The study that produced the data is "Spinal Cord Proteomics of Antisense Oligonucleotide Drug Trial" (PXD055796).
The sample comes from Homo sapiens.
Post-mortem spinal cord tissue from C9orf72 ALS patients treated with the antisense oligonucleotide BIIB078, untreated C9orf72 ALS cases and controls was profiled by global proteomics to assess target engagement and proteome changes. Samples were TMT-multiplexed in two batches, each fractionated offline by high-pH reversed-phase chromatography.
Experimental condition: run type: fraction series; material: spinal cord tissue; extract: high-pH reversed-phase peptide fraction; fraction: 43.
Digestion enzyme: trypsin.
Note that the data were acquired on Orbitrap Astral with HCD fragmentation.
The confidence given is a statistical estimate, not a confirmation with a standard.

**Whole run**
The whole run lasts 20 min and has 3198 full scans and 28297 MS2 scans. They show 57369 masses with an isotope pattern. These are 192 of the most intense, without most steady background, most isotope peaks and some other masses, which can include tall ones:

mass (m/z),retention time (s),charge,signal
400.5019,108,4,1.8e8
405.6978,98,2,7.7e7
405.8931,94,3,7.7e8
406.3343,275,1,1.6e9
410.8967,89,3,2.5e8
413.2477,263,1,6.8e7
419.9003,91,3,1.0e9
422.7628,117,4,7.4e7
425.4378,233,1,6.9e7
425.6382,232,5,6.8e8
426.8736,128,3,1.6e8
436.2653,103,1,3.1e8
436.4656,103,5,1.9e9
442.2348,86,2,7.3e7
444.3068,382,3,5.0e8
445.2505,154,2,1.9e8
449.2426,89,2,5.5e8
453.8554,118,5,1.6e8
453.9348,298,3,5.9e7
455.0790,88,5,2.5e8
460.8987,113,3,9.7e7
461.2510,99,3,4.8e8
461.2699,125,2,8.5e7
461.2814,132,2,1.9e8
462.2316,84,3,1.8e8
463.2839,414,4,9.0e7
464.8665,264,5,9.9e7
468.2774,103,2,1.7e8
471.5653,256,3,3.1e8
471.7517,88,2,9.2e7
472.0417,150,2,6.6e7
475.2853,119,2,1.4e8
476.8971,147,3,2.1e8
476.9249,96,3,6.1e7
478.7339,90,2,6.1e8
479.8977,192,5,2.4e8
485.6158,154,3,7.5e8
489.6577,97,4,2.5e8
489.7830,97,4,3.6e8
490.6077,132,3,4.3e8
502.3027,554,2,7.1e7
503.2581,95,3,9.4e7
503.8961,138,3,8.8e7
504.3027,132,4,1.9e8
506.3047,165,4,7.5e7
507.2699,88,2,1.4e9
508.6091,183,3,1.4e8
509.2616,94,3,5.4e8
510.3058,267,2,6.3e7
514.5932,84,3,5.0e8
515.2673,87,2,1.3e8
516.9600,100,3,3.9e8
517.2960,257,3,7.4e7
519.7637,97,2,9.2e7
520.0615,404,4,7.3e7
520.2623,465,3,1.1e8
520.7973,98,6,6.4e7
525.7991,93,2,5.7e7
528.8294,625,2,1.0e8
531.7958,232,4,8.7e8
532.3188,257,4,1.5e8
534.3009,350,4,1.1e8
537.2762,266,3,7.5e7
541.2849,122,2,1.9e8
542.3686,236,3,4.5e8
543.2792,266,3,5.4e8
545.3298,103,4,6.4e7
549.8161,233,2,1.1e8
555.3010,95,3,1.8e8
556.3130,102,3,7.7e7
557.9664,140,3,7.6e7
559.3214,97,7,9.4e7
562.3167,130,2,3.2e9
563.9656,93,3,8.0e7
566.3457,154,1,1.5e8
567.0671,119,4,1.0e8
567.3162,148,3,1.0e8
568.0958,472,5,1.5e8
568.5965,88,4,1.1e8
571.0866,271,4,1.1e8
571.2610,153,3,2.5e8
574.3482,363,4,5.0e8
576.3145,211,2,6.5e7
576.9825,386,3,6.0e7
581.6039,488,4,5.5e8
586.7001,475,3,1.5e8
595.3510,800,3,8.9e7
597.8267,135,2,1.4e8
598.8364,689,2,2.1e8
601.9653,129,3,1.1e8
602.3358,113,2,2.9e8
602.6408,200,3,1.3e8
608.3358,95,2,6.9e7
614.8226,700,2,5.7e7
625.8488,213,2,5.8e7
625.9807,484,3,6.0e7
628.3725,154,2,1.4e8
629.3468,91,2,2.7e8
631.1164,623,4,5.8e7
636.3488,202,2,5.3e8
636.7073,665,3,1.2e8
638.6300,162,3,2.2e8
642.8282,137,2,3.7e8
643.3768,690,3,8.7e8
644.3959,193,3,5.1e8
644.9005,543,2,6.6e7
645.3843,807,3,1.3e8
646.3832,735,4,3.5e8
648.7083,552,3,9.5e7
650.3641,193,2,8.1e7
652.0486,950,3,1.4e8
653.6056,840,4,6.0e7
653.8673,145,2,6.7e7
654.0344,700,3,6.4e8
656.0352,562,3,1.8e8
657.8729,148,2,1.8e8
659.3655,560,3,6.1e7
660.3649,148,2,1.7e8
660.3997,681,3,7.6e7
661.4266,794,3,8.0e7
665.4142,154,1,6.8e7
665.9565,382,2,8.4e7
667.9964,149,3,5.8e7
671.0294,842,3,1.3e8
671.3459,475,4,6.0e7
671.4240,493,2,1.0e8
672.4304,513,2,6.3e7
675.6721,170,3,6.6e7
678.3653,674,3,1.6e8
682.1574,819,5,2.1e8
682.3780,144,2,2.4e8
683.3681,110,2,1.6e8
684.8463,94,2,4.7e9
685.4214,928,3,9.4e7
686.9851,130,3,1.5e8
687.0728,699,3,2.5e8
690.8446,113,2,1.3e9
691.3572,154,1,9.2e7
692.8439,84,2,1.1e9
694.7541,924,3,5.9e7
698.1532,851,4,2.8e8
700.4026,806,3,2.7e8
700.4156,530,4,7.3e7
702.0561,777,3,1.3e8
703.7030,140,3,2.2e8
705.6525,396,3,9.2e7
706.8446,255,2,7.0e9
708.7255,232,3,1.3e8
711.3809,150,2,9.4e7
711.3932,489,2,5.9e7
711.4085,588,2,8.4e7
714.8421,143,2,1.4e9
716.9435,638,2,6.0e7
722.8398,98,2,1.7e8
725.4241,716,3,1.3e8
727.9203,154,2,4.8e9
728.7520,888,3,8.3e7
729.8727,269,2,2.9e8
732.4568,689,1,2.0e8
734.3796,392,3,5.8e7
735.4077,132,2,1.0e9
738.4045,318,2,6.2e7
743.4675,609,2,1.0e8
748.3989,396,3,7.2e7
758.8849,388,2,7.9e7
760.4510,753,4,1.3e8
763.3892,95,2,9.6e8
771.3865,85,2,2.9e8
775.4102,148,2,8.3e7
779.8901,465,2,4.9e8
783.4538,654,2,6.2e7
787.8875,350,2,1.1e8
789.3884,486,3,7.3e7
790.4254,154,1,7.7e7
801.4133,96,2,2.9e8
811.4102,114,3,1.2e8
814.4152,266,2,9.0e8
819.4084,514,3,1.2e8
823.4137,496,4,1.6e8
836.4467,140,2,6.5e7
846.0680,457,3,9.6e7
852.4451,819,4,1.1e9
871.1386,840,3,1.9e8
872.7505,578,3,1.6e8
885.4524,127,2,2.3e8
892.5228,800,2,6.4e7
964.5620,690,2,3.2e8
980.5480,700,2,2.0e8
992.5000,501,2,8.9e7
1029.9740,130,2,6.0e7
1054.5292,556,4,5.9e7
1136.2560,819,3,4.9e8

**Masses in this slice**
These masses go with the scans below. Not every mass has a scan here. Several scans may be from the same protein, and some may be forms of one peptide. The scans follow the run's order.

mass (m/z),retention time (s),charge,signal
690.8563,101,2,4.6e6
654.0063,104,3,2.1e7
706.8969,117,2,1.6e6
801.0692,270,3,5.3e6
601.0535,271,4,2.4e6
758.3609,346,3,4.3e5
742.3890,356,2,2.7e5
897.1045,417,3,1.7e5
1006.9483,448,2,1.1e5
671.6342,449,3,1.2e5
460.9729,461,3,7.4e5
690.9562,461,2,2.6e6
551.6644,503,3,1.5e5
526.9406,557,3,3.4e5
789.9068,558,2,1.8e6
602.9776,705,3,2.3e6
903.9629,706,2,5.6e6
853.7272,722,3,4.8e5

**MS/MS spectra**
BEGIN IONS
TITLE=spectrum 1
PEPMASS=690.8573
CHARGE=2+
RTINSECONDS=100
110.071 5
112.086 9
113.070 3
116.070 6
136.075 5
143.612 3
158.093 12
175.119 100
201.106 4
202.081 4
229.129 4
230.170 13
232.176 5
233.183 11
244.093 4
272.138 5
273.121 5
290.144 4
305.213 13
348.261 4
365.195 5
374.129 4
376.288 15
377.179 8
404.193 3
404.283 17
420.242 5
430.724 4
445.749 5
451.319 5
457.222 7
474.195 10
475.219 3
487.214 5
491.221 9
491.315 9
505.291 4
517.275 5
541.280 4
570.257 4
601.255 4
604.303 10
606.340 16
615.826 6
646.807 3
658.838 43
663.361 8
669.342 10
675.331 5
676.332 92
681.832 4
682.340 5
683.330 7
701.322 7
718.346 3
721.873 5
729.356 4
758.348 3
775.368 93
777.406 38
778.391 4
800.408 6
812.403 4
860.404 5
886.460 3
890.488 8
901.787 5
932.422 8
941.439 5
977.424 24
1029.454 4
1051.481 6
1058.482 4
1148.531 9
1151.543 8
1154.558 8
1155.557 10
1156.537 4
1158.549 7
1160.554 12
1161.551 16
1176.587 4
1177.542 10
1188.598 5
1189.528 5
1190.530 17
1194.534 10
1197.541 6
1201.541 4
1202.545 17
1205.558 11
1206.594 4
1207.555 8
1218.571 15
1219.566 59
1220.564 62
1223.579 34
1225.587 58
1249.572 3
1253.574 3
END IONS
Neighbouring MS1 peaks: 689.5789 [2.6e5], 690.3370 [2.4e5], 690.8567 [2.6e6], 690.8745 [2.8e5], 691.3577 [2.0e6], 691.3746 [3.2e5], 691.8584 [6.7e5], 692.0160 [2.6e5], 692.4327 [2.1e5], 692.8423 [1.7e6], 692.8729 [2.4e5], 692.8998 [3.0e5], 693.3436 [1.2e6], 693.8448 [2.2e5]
Top hit: [TMTpro]-VSDGNINSDR
Certainty: 99%
Competing matches: none in contention
Ion assignments: y1 175.12, y7 775.37, b5 777.41, y9 977.42, b1 404.28, b3 606.34, a1 376.29, whole tag 305.21, y1-NH3 158.09, y4-NH3 474.20, y5 604.30, y4 491.22, b2 491.32, imm. R-NH3 112.09, y3 377.18, b6 890.49, b4 663.36, y6-NH3 701.32, y2-H2O 272.14, y2-NH3 273.12, parent-NH3^2 682.34, y2 290.14, b9 1206.59, internal-SDGN 374.13, y7-NH3 758.35, y6 718.35

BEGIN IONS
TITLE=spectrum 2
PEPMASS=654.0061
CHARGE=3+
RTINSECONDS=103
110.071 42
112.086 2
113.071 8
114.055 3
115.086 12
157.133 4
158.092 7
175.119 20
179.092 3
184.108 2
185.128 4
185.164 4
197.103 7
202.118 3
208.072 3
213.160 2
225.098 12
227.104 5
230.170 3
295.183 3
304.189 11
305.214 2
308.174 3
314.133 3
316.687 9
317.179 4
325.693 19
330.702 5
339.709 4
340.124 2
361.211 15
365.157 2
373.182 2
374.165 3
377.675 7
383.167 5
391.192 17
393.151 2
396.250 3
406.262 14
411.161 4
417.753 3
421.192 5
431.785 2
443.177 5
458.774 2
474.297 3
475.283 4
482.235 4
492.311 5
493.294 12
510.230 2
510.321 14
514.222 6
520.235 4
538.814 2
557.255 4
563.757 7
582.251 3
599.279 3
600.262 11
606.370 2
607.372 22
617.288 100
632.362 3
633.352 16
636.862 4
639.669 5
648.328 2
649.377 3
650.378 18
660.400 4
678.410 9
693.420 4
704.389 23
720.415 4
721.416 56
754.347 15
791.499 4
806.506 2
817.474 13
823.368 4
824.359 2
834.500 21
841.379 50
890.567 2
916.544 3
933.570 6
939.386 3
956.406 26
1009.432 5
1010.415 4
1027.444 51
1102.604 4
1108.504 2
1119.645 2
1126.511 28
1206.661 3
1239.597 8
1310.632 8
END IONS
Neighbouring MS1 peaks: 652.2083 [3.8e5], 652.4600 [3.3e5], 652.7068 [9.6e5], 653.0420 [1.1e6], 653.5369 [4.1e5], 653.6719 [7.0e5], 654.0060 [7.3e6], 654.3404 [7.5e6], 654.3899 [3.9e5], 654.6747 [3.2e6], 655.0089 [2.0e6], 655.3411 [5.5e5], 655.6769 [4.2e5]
Top hit: [TMTpro]-TSR[Deamidated]ALVADSHPESER
Certainty: 90%
Competing matches: none in contention
Ion assignments: y5 617.29, b4 721.42, y9 1027.44, y7 841.38, imm. H 110.07, y10 1126.51, y8 956.41, b4-NH3 704.39, b5 834.50, y1 175.12, b3^2 325.69, b3 650.38, y3 391.19, b3-NH3 633.35, b4^2 361.21, y6 754.35, b1 406.26, b5-NH3 817.47, internal-SH 225.10, b2 493.29, y5-NH3 600.26, b3-H2O^2 316.69, y12 1310.63, y11 1239.60, y6^2 377.68, y1-NH3 158.09, y10^2 563.76, internal-SH-CO 197.10, b6 933.57, y9^2 514.22, internal-PE 227.10, y7^2 421.19, internal-PESE 443.18, y9-H2O 1009.43, b2-H2O 475.28, internal-AL 185.13, y4 520.24, a4 693.42, y7-H2O 823.37, internal-ADSH 411.16, internal-AL-CO 157.13, internal-LV-CO 185.16, b8-NH3 1102.60, b3-NH3^2 317.18, y9-NH3 1010.42, y3-NH3 374.17, b6-NH3 916.54, y5-H2O 599.28, y8-NH3 939.39, b9 1206.66, b3-H2O 632.36, b5^2 417.75, internal-PES 314.13, parent-NH3^3 648.33, internal-LV 213.16, internal-DSH 340.12, y10-H2O 1108.50, imm. R-NH3 112.09, b6-NH3^2 458.77, a5 806.51, y3-H2O 373.18, y7-NH3 824.36, whole tag 305.21

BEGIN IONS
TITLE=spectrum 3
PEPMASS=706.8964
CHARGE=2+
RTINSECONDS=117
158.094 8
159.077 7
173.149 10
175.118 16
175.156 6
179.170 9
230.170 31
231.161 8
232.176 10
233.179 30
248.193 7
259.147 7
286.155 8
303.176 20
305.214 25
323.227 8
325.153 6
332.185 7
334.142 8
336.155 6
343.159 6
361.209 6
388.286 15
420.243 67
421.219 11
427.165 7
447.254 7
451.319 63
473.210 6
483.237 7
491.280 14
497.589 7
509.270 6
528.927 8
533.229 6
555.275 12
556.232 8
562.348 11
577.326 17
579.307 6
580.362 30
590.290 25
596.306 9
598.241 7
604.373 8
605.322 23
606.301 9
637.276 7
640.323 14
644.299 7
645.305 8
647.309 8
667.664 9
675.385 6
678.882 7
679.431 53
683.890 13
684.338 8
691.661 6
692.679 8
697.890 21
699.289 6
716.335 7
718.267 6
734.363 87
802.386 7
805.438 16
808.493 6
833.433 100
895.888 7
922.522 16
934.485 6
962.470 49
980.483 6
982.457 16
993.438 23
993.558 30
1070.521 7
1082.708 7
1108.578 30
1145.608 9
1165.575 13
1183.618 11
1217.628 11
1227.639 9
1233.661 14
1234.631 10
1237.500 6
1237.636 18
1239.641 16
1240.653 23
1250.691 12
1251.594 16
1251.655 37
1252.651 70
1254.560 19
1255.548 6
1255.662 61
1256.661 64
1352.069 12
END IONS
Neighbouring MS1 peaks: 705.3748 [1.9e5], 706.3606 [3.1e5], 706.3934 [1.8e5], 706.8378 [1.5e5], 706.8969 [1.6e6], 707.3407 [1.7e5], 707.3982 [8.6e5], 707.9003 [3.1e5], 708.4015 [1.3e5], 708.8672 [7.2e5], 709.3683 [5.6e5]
Top hit: [TMTpro]-DANEVEK[TMTpro]
Certainty: 95%
Competing matches: none in contention
Ion assignments: b5 833.43, b4 734.36, b1 420.24, y1 451.32, y3 679.43, b6 962.47, y6 993.56, y2 580.36, whole tag 305.21, b3 605.32, parent-H2O^2 697.89, a3 577.33, a5 805.44, y5 922.52, b2 491.28, y2-H2O 562.35, internal-NEV 343.16, internal-NEV-H2O 325.15, a6 934.49

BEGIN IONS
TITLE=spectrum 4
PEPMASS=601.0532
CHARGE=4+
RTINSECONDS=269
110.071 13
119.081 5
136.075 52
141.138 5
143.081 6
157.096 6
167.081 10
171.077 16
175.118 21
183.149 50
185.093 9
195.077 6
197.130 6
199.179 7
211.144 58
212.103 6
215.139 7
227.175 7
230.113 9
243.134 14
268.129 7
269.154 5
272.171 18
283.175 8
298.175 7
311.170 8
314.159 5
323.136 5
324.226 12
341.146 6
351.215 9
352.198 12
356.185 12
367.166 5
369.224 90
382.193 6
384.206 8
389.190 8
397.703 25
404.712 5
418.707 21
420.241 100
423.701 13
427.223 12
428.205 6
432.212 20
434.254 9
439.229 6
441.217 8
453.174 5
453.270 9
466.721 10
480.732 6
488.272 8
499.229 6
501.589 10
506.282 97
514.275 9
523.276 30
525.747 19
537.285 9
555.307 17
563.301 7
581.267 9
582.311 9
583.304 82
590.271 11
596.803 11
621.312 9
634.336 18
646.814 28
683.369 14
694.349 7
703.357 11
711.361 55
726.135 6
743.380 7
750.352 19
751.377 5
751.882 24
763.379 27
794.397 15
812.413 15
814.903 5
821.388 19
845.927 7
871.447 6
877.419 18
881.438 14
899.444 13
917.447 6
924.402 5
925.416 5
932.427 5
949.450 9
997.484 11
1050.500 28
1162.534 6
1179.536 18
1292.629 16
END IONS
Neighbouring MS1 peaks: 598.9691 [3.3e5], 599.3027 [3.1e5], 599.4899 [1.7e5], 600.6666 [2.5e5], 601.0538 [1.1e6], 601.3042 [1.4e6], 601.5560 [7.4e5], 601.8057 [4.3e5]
Top hit: [TMTpro]-DYQTSPLLETQAEDHPPR
Certainty: 99%
Competing matches: none in contention
Ion assignments: b1 420.24, y4 506.28, y3 369.22, b2 583.30, internal-PL 211.14, b3 711.36, imm. Y 136.08, internal-PL-CO 183.15, y9 1050.50, y11^2 646.81, y13^2 751.88, y1 175.12, y6 750.35, y7 821.39, y9^2 525.75, y10 1179.54, y2 272.17, a2 555.31, y11 1292.63, b4 812.41, b4-H2O 794.40, internal-LE 243.13, a3 683.37, b5-H2O 881.44, imm. H 110.07, b5 899.44, internal-PLL 324.23, y3-NH3 352.20, parent-NH3^4 596.80, y10^2 590.27, y12^2 703.36, y13^3 501.59, internal-SP-H2O 167.08, y8-NH3^2 466.72, internal-SP 185.09, internal-PLLE 453.27, y8 949.45, y5 621.31, internal-QT 230.11, y3-H2O 351.22, y10-H2O^2 581.27, y4-H2O 488.27, y15^2 845.93, internal-SPL 298.18, internal-LL 227.18, internal-LL-CO 199.18, internal-LE-CO 215.14, a5 871.45, internal-QT-H2O 212.10, internal-SP-CO 157.10, internal-AEDH 453.17, y6-NH3^2 367.17, y8-NH3 932.43

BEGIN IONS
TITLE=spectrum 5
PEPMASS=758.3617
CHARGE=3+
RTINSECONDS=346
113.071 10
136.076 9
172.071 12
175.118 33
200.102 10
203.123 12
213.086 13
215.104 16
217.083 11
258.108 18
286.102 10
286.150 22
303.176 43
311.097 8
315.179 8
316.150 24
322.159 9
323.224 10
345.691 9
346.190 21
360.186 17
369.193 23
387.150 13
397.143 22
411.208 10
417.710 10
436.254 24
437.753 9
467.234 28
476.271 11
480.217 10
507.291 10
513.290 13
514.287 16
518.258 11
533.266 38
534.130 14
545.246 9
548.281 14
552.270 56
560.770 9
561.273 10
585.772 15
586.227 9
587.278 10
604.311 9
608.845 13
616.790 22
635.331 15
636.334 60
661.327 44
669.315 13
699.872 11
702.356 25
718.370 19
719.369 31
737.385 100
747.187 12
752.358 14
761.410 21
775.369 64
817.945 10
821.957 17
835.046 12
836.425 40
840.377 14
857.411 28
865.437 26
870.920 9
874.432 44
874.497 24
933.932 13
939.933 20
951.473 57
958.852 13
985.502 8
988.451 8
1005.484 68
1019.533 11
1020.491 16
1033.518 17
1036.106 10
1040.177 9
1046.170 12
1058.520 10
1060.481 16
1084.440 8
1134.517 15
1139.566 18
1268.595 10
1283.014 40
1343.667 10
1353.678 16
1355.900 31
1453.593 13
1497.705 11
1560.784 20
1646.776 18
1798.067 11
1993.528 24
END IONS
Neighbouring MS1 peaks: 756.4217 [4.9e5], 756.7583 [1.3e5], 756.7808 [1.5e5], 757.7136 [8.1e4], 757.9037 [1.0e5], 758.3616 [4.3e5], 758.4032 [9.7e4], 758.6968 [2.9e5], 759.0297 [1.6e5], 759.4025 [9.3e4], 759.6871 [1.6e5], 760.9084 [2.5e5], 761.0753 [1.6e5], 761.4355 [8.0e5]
Top hit: [TMTpro]-MAETVDTSEMVNGATEQR
Certainty: 99%
Competing matches: none in contention
Ion assignments: b4 737.39, y9 1005.48, y7 775.37, b3 636.33, b6 951.47, y8 874.43, y6 661.33, y2 303.18, y4 533.27, y1 175.12, b4-H2O 719.37, y8-NH3 857.41, b1 436.25, internal-TVD 316.15, y2-NH3 286.15, b8 1139.57, y10 1134.52, parent-H2O^3 752.36, b9 1268.60, b2 507.29, y5-NH3 587.28, y6-H2O^2 322.16, y5 604.31, y9-NH3 988.45

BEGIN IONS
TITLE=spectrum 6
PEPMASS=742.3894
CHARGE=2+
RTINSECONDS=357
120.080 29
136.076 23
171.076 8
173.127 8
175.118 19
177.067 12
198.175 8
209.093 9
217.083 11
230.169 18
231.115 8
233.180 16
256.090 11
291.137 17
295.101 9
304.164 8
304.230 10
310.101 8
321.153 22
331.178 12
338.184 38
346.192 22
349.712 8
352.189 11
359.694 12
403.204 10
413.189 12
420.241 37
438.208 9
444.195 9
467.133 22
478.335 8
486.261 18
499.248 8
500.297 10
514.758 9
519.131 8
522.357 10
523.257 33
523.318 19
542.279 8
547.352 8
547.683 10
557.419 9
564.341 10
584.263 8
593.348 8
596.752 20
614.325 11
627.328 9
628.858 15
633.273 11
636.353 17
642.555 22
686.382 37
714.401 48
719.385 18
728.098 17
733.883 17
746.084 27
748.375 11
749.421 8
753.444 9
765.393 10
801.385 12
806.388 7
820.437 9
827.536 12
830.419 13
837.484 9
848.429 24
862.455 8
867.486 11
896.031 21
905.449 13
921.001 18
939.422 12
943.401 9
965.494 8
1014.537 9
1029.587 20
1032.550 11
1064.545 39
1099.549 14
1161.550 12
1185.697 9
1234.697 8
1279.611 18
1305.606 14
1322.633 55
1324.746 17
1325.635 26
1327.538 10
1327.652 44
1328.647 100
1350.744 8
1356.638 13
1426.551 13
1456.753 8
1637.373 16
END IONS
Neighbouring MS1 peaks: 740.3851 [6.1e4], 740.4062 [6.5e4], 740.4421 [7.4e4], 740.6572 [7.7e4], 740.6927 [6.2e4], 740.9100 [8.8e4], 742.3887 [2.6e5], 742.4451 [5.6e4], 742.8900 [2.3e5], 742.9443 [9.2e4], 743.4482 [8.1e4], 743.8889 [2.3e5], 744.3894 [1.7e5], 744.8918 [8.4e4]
Top hit: [TMTpro]-DVAEEIANYR
Certainty: 99%
Competing matches: none in contention
Ion assignments: y9 1064.55, y2 338.18, b1 420.24, y4 523.26, b5 848.43, imm. Y 136.08, y2-NH3 321.15, y1 175.12, b4 719.39, parent-NH3^2 733.88, y5 636.35, b5-H2O 830.42, y6-NH3 748.38, b7 1032.55, y6 765.39, b7-H2O 1014.54, a5 820.44

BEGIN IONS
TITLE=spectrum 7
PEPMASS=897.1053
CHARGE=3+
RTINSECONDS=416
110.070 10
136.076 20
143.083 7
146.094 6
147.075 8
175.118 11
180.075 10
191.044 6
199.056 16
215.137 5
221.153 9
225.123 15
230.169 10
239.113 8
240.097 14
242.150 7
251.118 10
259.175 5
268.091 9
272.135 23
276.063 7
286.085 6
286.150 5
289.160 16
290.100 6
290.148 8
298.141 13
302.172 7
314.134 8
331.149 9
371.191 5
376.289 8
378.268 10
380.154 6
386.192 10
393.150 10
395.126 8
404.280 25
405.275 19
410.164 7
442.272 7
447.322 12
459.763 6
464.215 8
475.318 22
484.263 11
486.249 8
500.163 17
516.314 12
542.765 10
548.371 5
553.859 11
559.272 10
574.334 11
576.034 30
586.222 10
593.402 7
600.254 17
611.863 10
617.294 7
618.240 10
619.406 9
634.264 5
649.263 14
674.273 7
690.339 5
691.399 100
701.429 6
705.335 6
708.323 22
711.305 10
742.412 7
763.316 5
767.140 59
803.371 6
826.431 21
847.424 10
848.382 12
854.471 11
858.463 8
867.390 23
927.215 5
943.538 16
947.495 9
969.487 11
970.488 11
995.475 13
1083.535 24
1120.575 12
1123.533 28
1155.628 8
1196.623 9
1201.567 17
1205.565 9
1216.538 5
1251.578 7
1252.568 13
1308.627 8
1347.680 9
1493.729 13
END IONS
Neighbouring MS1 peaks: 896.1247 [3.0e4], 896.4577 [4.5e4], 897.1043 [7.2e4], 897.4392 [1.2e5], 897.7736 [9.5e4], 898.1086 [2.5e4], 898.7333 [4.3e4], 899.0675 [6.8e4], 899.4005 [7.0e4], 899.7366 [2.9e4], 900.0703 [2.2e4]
Top hit: [TMTpro]-VATDYDNIEIQQQYSDVNNR
Certainty: 99%
Competing matches: none in contention
Ion assignments: b4 691.40, y9 1123.53, b1 404.28, b7 1083.54, y2-NH3 272.14, y7 867.39, b2 475.32, imm. Y 136.08, y2 289.16, a2 447.32, y1 175.12, b6 isotope 970.49, y4-H2O 484.26, b6 969.49, b5 854.47, b8 1196.62, b9-NH3 1308.63, a1 376.29, y10 1251.58, y5 617.29, a3 548.37, internal-EIQ 371.19

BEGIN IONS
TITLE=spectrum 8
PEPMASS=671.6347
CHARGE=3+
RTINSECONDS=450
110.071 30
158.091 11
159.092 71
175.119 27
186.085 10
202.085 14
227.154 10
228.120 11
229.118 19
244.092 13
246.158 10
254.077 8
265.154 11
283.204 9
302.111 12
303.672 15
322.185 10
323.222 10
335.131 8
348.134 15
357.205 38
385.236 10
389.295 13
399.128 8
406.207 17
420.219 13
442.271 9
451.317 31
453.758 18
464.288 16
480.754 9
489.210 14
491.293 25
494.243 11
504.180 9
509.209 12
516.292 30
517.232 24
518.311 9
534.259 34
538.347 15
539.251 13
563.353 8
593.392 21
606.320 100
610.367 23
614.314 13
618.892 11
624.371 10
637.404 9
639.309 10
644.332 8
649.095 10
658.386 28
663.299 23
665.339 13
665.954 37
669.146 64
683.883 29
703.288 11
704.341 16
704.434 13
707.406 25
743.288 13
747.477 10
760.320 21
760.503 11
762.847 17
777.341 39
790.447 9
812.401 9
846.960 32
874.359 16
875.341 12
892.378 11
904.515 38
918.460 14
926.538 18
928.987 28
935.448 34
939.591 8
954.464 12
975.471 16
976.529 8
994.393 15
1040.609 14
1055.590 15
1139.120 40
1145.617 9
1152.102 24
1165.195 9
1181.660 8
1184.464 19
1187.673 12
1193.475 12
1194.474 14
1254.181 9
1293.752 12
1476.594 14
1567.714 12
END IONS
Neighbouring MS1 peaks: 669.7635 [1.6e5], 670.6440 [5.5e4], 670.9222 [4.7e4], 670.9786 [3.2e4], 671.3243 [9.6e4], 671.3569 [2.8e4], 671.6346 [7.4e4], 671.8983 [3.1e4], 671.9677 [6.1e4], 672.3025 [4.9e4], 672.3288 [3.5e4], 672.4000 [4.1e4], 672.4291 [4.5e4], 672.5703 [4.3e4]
Top hit: [TMTpro]-WDVDDWDNENSSAR
Certainty: 99%
Competing matches: none in contention
Ion assignments: b2 606.32, imm. W 159.09, y7 777.34, parent-NH3^3 665.95, b5 935.45, y5 534.26, y1 175.12, b1 491.29, y5-NH3 517.23, y6 663.30, y7-NH3 760.32, y8-H2O 874.36, y10 isotope 1194.47, y4 420.22, y10 1193.48, y8-NH3 875.34, y8 892.38, y1-NH3 158.09, y2 246.16

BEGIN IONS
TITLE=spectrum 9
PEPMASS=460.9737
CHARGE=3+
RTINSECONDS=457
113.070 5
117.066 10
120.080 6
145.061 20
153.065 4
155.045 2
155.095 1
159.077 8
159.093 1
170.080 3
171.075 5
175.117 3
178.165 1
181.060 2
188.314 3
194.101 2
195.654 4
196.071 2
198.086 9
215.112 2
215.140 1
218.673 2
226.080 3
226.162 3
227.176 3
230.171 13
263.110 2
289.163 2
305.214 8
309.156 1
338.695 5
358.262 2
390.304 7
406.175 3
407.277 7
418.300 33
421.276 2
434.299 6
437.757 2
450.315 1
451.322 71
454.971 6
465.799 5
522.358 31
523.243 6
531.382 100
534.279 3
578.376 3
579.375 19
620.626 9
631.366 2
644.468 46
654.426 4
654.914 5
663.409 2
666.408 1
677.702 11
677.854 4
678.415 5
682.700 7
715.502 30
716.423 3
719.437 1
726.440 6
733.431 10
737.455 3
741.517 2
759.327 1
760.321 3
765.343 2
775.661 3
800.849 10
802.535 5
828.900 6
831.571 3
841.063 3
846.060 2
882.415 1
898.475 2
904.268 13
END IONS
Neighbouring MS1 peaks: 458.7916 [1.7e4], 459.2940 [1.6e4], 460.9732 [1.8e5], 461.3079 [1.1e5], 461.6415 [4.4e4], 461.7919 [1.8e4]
Top hit: [TMTpro]-LLLASGAK[TMTpro]
Certainty: 99%
Competing matches: none in contention
Ion assignments: b2 531.38, y1 451.32, b3 644.47, b1 418.30, y2 522.36, b4 715.50, internal-SG 145.06, y3 579.38, internal-SG-CO 117.07, whole tag 305.21, internal-AS 159.08, a1 390.30, y1-NH3 434.30, parent-H2O^3 454.97, b5 802.54, y5 737.46, y1^2 226.16, internal-LL 227.18, y4 666.41, y5-H2O 719.44

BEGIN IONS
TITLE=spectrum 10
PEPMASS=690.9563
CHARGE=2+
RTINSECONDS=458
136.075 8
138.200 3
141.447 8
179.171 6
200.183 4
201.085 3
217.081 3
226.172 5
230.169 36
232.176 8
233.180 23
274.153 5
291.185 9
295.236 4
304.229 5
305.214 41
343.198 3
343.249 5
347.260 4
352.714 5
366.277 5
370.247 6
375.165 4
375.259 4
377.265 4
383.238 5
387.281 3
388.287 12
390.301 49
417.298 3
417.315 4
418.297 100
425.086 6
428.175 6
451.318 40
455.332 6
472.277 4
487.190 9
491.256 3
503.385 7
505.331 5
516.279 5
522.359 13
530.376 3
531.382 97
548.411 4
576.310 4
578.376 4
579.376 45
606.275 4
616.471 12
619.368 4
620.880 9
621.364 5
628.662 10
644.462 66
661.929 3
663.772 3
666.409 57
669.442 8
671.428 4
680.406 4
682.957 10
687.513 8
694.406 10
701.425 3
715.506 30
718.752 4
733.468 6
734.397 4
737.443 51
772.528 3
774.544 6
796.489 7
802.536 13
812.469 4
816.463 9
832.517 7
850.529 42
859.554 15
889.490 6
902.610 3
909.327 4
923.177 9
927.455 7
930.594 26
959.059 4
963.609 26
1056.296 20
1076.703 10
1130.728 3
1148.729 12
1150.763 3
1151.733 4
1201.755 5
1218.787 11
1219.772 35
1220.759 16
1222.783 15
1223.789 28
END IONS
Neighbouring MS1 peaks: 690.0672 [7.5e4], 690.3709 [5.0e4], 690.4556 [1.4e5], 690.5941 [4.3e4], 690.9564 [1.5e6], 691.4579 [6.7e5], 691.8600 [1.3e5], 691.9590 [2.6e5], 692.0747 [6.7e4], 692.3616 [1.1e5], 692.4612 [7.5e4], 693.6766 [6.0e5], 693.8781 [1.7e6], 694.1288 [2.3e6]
Same neutral mass as scan 9, in a different charge state and at about the same time. Recurring here: scan 9's b3, b4, b5, y1, y2, y3, y4 and y5.
Top hit: [TMTpro]-LLLASGAK[TMTpro]
Certainty: 99%
Competing matches: none in contention
Ion assignments: b1 418.30, b2 531.38, b3 644.46, y4 666.41, y5 737.44, a1 390.30, y3 579.38, y6 850.53, whole tag 305.21, y1 451.32, b4 715.51, y7 963.61, b7 930.59, b6 859.55, y2 522.36, b5 802.54, a3 616.47, a2 503.39, y6-H2O 832.52, a5 774.54, y2-NH3 505.33

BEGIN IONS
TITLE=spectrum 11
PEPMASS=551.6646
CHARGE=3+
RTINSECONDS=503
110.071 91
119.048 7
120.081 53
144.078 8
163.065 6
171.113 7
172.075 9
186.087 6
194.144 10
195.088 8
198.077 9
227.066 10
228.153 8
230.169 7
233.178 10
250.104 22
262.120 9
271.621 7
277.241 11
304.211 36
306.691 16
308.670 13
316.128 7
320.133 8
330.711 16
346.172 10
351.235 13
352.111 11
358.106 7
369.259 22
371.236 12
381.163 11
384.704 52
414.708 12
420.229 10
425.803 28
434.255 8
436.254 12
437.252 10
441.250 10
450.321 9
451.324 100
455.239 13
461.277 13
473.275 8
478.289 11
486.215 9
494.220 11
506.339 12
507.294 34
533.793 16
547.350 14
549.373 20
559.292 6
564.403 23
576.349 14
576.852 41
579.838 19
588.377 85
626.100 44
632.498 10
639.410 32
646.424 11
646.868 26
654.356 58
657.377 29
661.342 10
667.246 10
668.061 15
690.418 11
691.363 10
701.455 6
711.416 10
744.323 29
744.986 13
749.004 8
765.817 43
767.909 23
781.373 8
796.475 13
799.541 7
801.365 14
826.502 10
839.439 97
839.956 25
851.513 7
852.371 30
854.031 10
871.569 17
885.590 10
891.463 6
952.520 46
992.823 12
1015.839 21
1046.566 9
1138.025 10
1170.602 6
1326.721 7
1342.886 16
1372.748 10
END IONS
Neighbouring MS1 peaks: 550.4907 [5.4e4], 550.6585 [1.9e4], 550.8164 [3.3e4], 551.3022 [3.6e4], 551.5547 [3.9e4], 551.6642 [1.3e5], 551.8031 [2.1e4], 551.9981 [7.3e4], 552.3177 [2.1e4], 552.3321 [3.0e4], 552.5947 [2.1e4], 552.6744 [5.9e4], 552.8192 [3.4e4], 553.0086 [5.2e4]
Top hit: [TMTpro]-MAFNALIHK[TMTpro]
Certainty: 99%
Competing matches: none in contention
Ion assignments: y1 451.32, b5 839.44, imm. H 110.07, y2 588.38, b3 654.36, imm. F 120.08, b6 952.52, b2 507.29, y3^2 351.24, b1 436.25, y5 885.59, y3 701.46

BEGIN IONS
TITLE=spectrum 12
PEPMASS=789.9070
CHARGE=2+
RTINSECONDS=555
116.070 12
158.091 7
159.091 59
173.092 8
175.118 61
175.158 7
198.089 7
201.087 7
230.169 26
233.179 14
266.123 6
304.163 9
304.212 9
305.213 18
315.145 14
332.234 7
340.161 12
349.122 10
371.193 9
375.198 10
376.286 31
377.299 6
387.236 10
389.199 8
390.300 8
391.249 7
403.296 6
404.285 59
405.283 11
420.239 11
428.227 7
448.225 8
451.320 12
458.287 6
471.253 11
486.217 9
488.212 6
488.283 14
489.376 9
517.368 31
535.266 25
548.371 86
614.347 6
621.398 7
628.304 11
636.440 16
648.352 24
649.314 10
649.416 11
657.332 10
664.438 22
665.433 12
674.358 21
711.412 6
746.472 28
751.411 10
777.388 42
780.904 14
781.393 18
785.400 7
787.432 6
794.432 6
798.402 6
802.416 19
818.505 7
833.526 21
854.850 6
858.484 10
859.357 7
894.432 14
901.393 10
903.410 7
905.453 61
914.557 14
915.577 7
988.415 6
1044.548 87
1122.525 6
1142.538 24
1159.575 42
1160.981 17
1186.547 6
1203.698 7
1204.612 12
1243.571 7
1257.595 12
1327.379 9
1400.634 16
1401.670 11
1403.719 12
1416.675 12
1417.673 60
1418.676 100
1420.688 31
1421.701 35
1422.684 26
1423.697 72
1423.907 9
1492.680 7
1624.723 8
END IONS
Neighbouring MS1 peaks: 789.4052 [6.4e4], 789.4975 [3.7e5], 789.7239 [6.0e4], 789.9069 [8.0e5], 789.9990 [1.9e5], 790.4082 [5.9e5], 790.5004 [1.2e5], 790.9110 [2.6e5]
Top hit: [TMTpro]-DDLEQWIAER
Certainty: 99%
Competing matches: none in contention
Ion assignments: y8 1044.55, b5 905.45, y1 175.12, imm. W 159.09, y9 1159.58, b4 777.39, b2 535.27, y9-NH3 1142.54, b3 648.35, y5 674.36, y6 802.42, parent-NH3^2 781.39, whole tag 305.21, parent-H2O^2 780.90, y4 488.28, b7 1204.61, b1 420.24, y4-NH3 471.25, y3 375.20, y5-NH3 657.33, y2 304.16, internal-DLEQ 486.22, internal-LEQ 371.19, y1-NH3 158.09, internal-QWI 428.23, y6-NH3 785.40

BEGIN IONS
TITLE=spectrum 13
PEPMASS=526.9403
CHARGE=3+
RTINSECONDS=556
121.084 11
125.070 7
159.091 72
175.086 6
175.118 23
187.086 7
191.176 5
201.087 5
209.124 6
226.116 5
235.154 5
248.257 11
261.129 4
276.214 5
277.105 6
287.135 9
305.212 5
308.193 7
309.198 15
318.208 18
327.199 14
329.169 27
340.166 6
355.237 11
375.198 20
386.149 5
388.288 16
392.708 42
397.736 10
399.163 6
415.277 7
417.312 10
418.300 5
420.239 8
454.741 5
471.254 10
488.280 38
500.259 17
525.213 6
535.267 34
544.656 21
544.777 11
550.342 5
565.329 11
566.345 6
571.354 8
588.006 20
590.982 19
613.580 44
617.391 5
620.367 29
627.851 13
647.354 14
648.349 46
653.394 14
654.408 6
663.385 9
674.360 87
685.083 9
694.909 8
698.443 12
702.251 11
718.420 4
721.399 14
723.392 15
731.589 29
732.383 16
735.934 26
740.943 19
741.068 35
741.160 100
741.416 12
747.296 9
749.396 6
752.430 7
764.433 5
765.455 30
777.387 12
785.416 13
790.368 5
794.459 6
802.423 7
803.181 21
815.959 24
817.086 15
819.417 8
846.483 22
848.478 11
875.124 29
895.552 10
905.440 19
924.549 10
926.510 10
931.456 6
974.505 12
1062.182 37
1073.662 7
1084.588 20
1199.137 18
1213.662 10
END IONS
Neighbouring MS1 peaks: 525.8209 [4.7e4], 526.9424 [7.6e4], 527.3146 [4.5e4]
The same neutral mass as scan 12, at another charge and at about the same time. The peaks in common include scan 12's b3, b4, b5, y1, y3, y4, y5 and y6.
Top hit: [TMTpro]-DDLEQWIAER
Certainty: 99%
Competing matches: none in contention
Ion assignments: y5 674.36, imm. W 159.09, b3 648.35, y6-H2O^2 392.71, y4 488.28, b2 535.27, y5-NH3^2 329.17, y1 175.12, y3 375.20, b5 905.44, b4 777.39, y4-NH3 471.25, y2-NH3 287.14, b1 420.24, y6 802.42, y7 931.46, a4 749.40, whole tag 305.21

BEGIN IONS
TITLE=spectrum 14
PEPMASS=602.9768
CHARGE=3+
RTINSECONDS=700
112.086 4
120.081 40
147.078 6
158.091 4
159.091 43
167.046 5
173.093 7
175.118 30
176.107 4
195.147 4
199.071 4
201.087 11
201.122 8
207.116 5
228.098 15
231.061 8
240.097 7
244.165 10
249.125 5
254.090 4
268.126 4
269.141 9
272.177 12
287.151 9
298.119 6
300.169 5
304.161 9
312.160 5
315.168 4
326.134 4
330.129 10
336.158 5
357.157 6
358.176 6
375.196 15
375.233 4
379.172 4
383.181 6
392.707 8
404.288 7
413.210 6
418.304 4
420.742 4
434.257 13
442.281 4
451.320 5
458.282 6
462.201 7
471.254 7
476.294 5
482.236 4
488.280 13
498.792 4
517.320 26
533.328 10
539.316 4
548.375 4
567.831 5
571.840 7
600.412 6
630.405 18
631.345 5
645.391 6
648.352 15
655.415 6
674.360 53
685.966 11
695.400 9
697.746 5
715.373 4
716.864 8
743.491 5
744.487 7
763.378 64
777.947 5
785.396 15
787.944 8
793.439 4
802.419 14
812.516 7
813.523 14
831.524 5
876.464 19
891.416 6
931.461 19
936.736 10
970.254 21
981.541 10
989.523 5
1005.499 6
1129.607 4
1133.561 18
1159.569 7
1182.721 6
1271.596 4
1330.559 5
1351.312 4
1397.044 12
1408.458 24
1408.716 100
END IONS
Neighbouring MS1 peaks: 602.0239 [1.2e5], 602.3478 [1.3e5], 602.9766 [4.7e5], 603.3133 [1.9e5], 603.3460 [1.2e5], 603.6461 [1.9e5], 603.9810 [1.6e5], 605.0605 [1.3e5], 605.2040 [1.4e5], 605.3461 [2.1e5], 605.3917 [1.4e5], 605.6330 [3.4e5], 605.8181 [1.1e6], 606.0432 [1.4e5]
Compared with scan 12, this peptide measures about 228.11 Da heavier. The peaks in common include that scan's y1, y2, y3, y4, y5, y6 and y9. Moved by the same mass: that scan's b1 to 648.35 (b3 here), b2 to 763.38 (b4 here), b3 to 876.46 (b5 here), b4 to 1005.50 (b6 here), b5 to 1133.56 (b7 here).
Top hit: [TMTpro]-EVDDLEQWIAER
Certainty: 99%
Competing matches: none in contention
Ion assignments: b4 763.38, y5 674.36, imm. W 159.09, y1 175.12, y7 931.46, b5 876.46, b7 1133.56, y3 375.20, b3 648.35, y6-NH3 785.40, y6 802.42, y4 488.28, b1 434.26, b2 533.33, internal-VDD 330.13, y2 304.16, y6-H2O^2 392.71, y9 1159.57, y4-NH3 471.25, b6 1005.50, y3-NH3 358.18, imm. R-NH3 112.09, y1-NH3 158.09

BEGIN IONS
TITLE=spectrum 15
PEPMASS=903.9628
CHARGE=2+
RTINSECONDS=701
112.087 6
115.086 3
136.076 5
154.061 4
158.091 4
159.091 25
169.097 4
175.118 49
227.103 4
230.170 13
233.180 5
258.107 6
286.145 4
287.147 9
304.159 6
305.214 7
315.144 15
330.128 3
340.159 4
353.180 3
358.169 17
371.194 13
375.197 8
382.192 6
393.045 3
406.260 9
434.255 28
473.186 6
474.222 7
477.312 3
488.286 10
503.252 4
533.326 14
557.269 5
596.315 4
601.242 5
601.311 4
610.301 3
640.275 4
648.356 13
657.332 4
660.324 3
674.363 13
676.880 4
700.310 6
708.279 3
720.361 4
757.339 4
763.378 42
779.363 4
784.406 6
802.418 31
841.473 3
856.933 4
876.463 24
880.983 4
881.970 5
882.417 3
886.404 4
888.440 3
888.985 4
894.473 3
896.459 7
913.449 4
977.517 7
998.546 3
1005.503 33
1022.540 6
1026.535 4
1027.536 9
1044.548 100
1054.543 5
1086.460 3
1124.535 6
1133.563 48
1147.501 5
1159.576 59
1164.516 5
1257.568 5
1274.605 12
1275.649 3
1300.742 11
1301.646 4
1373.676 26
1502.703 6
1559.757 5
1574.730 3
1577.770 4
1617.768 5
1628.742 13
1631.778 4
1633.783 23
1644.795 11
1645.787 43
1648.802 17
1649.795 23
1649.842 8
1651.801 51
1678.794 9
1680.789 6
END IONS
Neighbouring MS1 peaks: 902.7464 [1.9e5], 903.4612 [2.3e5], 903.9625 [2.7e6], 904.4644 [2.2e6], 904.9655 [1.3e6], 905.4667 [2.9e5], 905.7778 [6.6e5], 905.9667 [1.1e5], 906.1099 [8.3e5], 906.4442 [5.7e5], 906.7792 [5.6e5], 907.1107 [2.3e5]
The same neutral mass as scan 14, in a different charge state and at about the same time. Shared peaks include that scan's b7, y1, y2, y3, y4, y5, y6 and y9.
Top hit: [TMTpro]-EVDDLEQWIAER
Certainty: 99%
Competing matches: none in contention
Ion assignments: y8 1044.55, y9 1159.58, y1 175.12, b7 1133.56, b4 763.38, b6 1005.50, y6 802.42, b1 434.26, y11 1373.68, imm. W 159.09, b5 876.46, y3-NH3 358.17, internal-QW 315.14, b2 533.33, y5 674.36, b3 648.36, internal-LEQ 371.19, y10 1274.61, y4 488.29, a1 406.26, y8-NH3 1027.54, y3 375.20, whole tag 305.21, y2 304.16, imm. R-NH3 112.09, y6-H2O 784.41, internal-DDLE 473.19, internal-EQ 258.11, internal-LEQW 557.27, y10-NH3 1257.57, y1-NH3 158.09, y7-H2O 913.45, y8-H2O 1026.54, y5-NH3 657.33, b8-H2O 1301.65, internal-VDD 330.13, internal-LEQ-H2O 353.18

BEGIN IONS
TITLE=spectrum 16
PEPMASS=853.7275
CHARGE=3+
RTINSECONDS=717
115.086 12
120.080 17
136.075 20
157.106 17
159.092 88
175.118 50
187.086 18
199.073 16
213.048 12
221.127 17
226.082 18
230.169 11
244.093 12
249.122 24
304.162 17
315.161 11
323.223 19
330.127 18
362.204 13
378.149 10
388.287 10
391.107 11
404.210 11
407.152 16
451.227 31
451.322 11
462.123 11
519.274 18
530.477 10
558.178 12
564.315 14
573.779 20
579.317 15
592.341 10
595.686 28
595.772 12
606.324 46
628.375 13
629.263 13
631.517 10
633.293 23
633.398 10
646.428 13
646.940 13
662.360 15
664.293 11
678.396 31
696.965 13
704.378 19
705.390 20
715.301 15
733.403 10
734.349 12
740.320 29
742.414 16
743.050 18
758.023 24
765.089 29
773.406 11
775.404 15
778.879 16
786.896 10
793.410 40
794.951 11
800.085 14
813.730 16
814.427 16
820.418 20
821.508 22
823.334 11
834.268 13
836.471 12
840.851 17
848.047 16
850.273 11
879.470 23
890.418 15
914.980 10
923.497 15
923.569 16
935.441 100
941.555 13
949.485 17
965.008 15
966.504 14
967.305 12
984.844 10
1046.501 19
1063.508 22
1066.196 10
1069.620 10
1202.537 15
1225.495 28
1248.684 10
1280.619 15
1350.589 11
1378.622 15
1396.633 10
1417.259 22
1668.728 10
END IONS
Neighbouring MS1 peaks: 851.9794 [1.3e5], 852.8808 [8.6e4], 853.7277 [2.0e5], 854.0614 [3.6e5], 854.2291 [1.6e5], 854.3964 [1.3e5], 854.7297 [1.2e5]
Relative to scan 8, this peptide measures about 546.28 Da heavier. Recurring here: that scan's b2, b5 and y1. Moved by the same mass: scan 8's y4 to 966.50 (y8 here).
Top hit: [TMTpro]-WDVDDWDNENSSAR[Deamidated]LFER
Certainty: 90%
Competing matches: none in contention
Ion assignments: b5 935.44, imm. W 159.09, y1 175.12, b2 606.32, y3 451.23, y7 879.47, y9-NH3 1063.51, b4 820.42, b3 705.39, y5-NH3 704.38, internal-DVD 330.13, imm. F 120.08, y2 304.16, y8-NH3 949.49, parent-NH3^3 848.05, y6-NH3 775.40, y8 966.50, y4 564.32, b8 1350.59

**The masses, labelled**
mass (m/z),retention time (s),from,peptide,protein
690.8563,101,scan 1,[TMTpro]-VSDGNINSDR,SPTBN1
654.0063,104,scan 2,[TMTpro]-TSR[Deamidated]ALVADSHPESER,SPTBN1
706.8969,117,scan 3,[TMTpro]-DANEVEK[TMTpro],SCIN
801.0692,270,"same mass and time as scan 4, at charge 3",[TMTpro]-DYQTSPLLETQAEDHPPR,SCIN
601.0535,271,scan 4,[TMTpro]-DYQTSPLLETQAEDHPPR,SCIN
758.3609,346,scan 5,[TMTpro]-MAETVDTSEMVNGATEQR,SPTBN1
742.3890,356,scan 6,[TMTpro]-DVAEEIANYR,SPTBN1
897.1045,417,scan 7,[TMTpro]-VATDYDNIEIQQQYSDVNNR,SPTBN1
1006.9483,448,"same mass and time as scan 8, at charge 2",[TMTpro]-WDVDDWDNENSSAR,SPTBN1
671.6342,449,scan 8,[TMTpro]-WDVDDWDNENSSAR,SPTBN1
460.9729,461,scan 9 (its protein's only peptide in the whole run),[TMTpro]-LLLASGAK[TMTpro],ANKRD29 (rests on one peptide)
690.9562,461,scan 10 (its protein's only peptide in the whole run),[TMTpro]-LLLASGAK[TMTpro],ANKRD29 (rests on one peptide)
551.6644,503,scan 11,[TMTpro]-MAFNALIHK[TMTpro],SPTBN1
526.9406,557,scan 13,[TMTpro]-DDLEQWIAER,SPTBN1
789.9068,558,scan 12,[TMTpro]-DDLEQWIAER,SPTBN1
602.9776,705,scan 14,[TMTpro]-EVDDLEQWIAER,SPTBN1
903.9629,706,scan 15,[TMTpro]-EVDDLEQWIAER,SPTBN1
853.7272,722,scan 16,[TMTpro]-WDVDDWDNENSSAR[Deamidated]LFER,SPTBN1

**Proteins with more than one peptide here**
- Scans 1, 2, 5, 6, 7, 8, 11, 12, 13, 14, 15 and 16: 10 peptides of Spectrin beta chain, non-erythrocytic 1 (SPTBN1, Q01082). These scans cover residues 5-42, 206-214, 788-797, 1236-1245, 1654-1668, 1706-1717 and 2141-2158 of its 2364 residues.
- Scans 3 and 4: 2 peptides of Scinderin (SCIN, Q9Y6U3). These scans cover residues 598-615 and 661-667 of its 715 residues.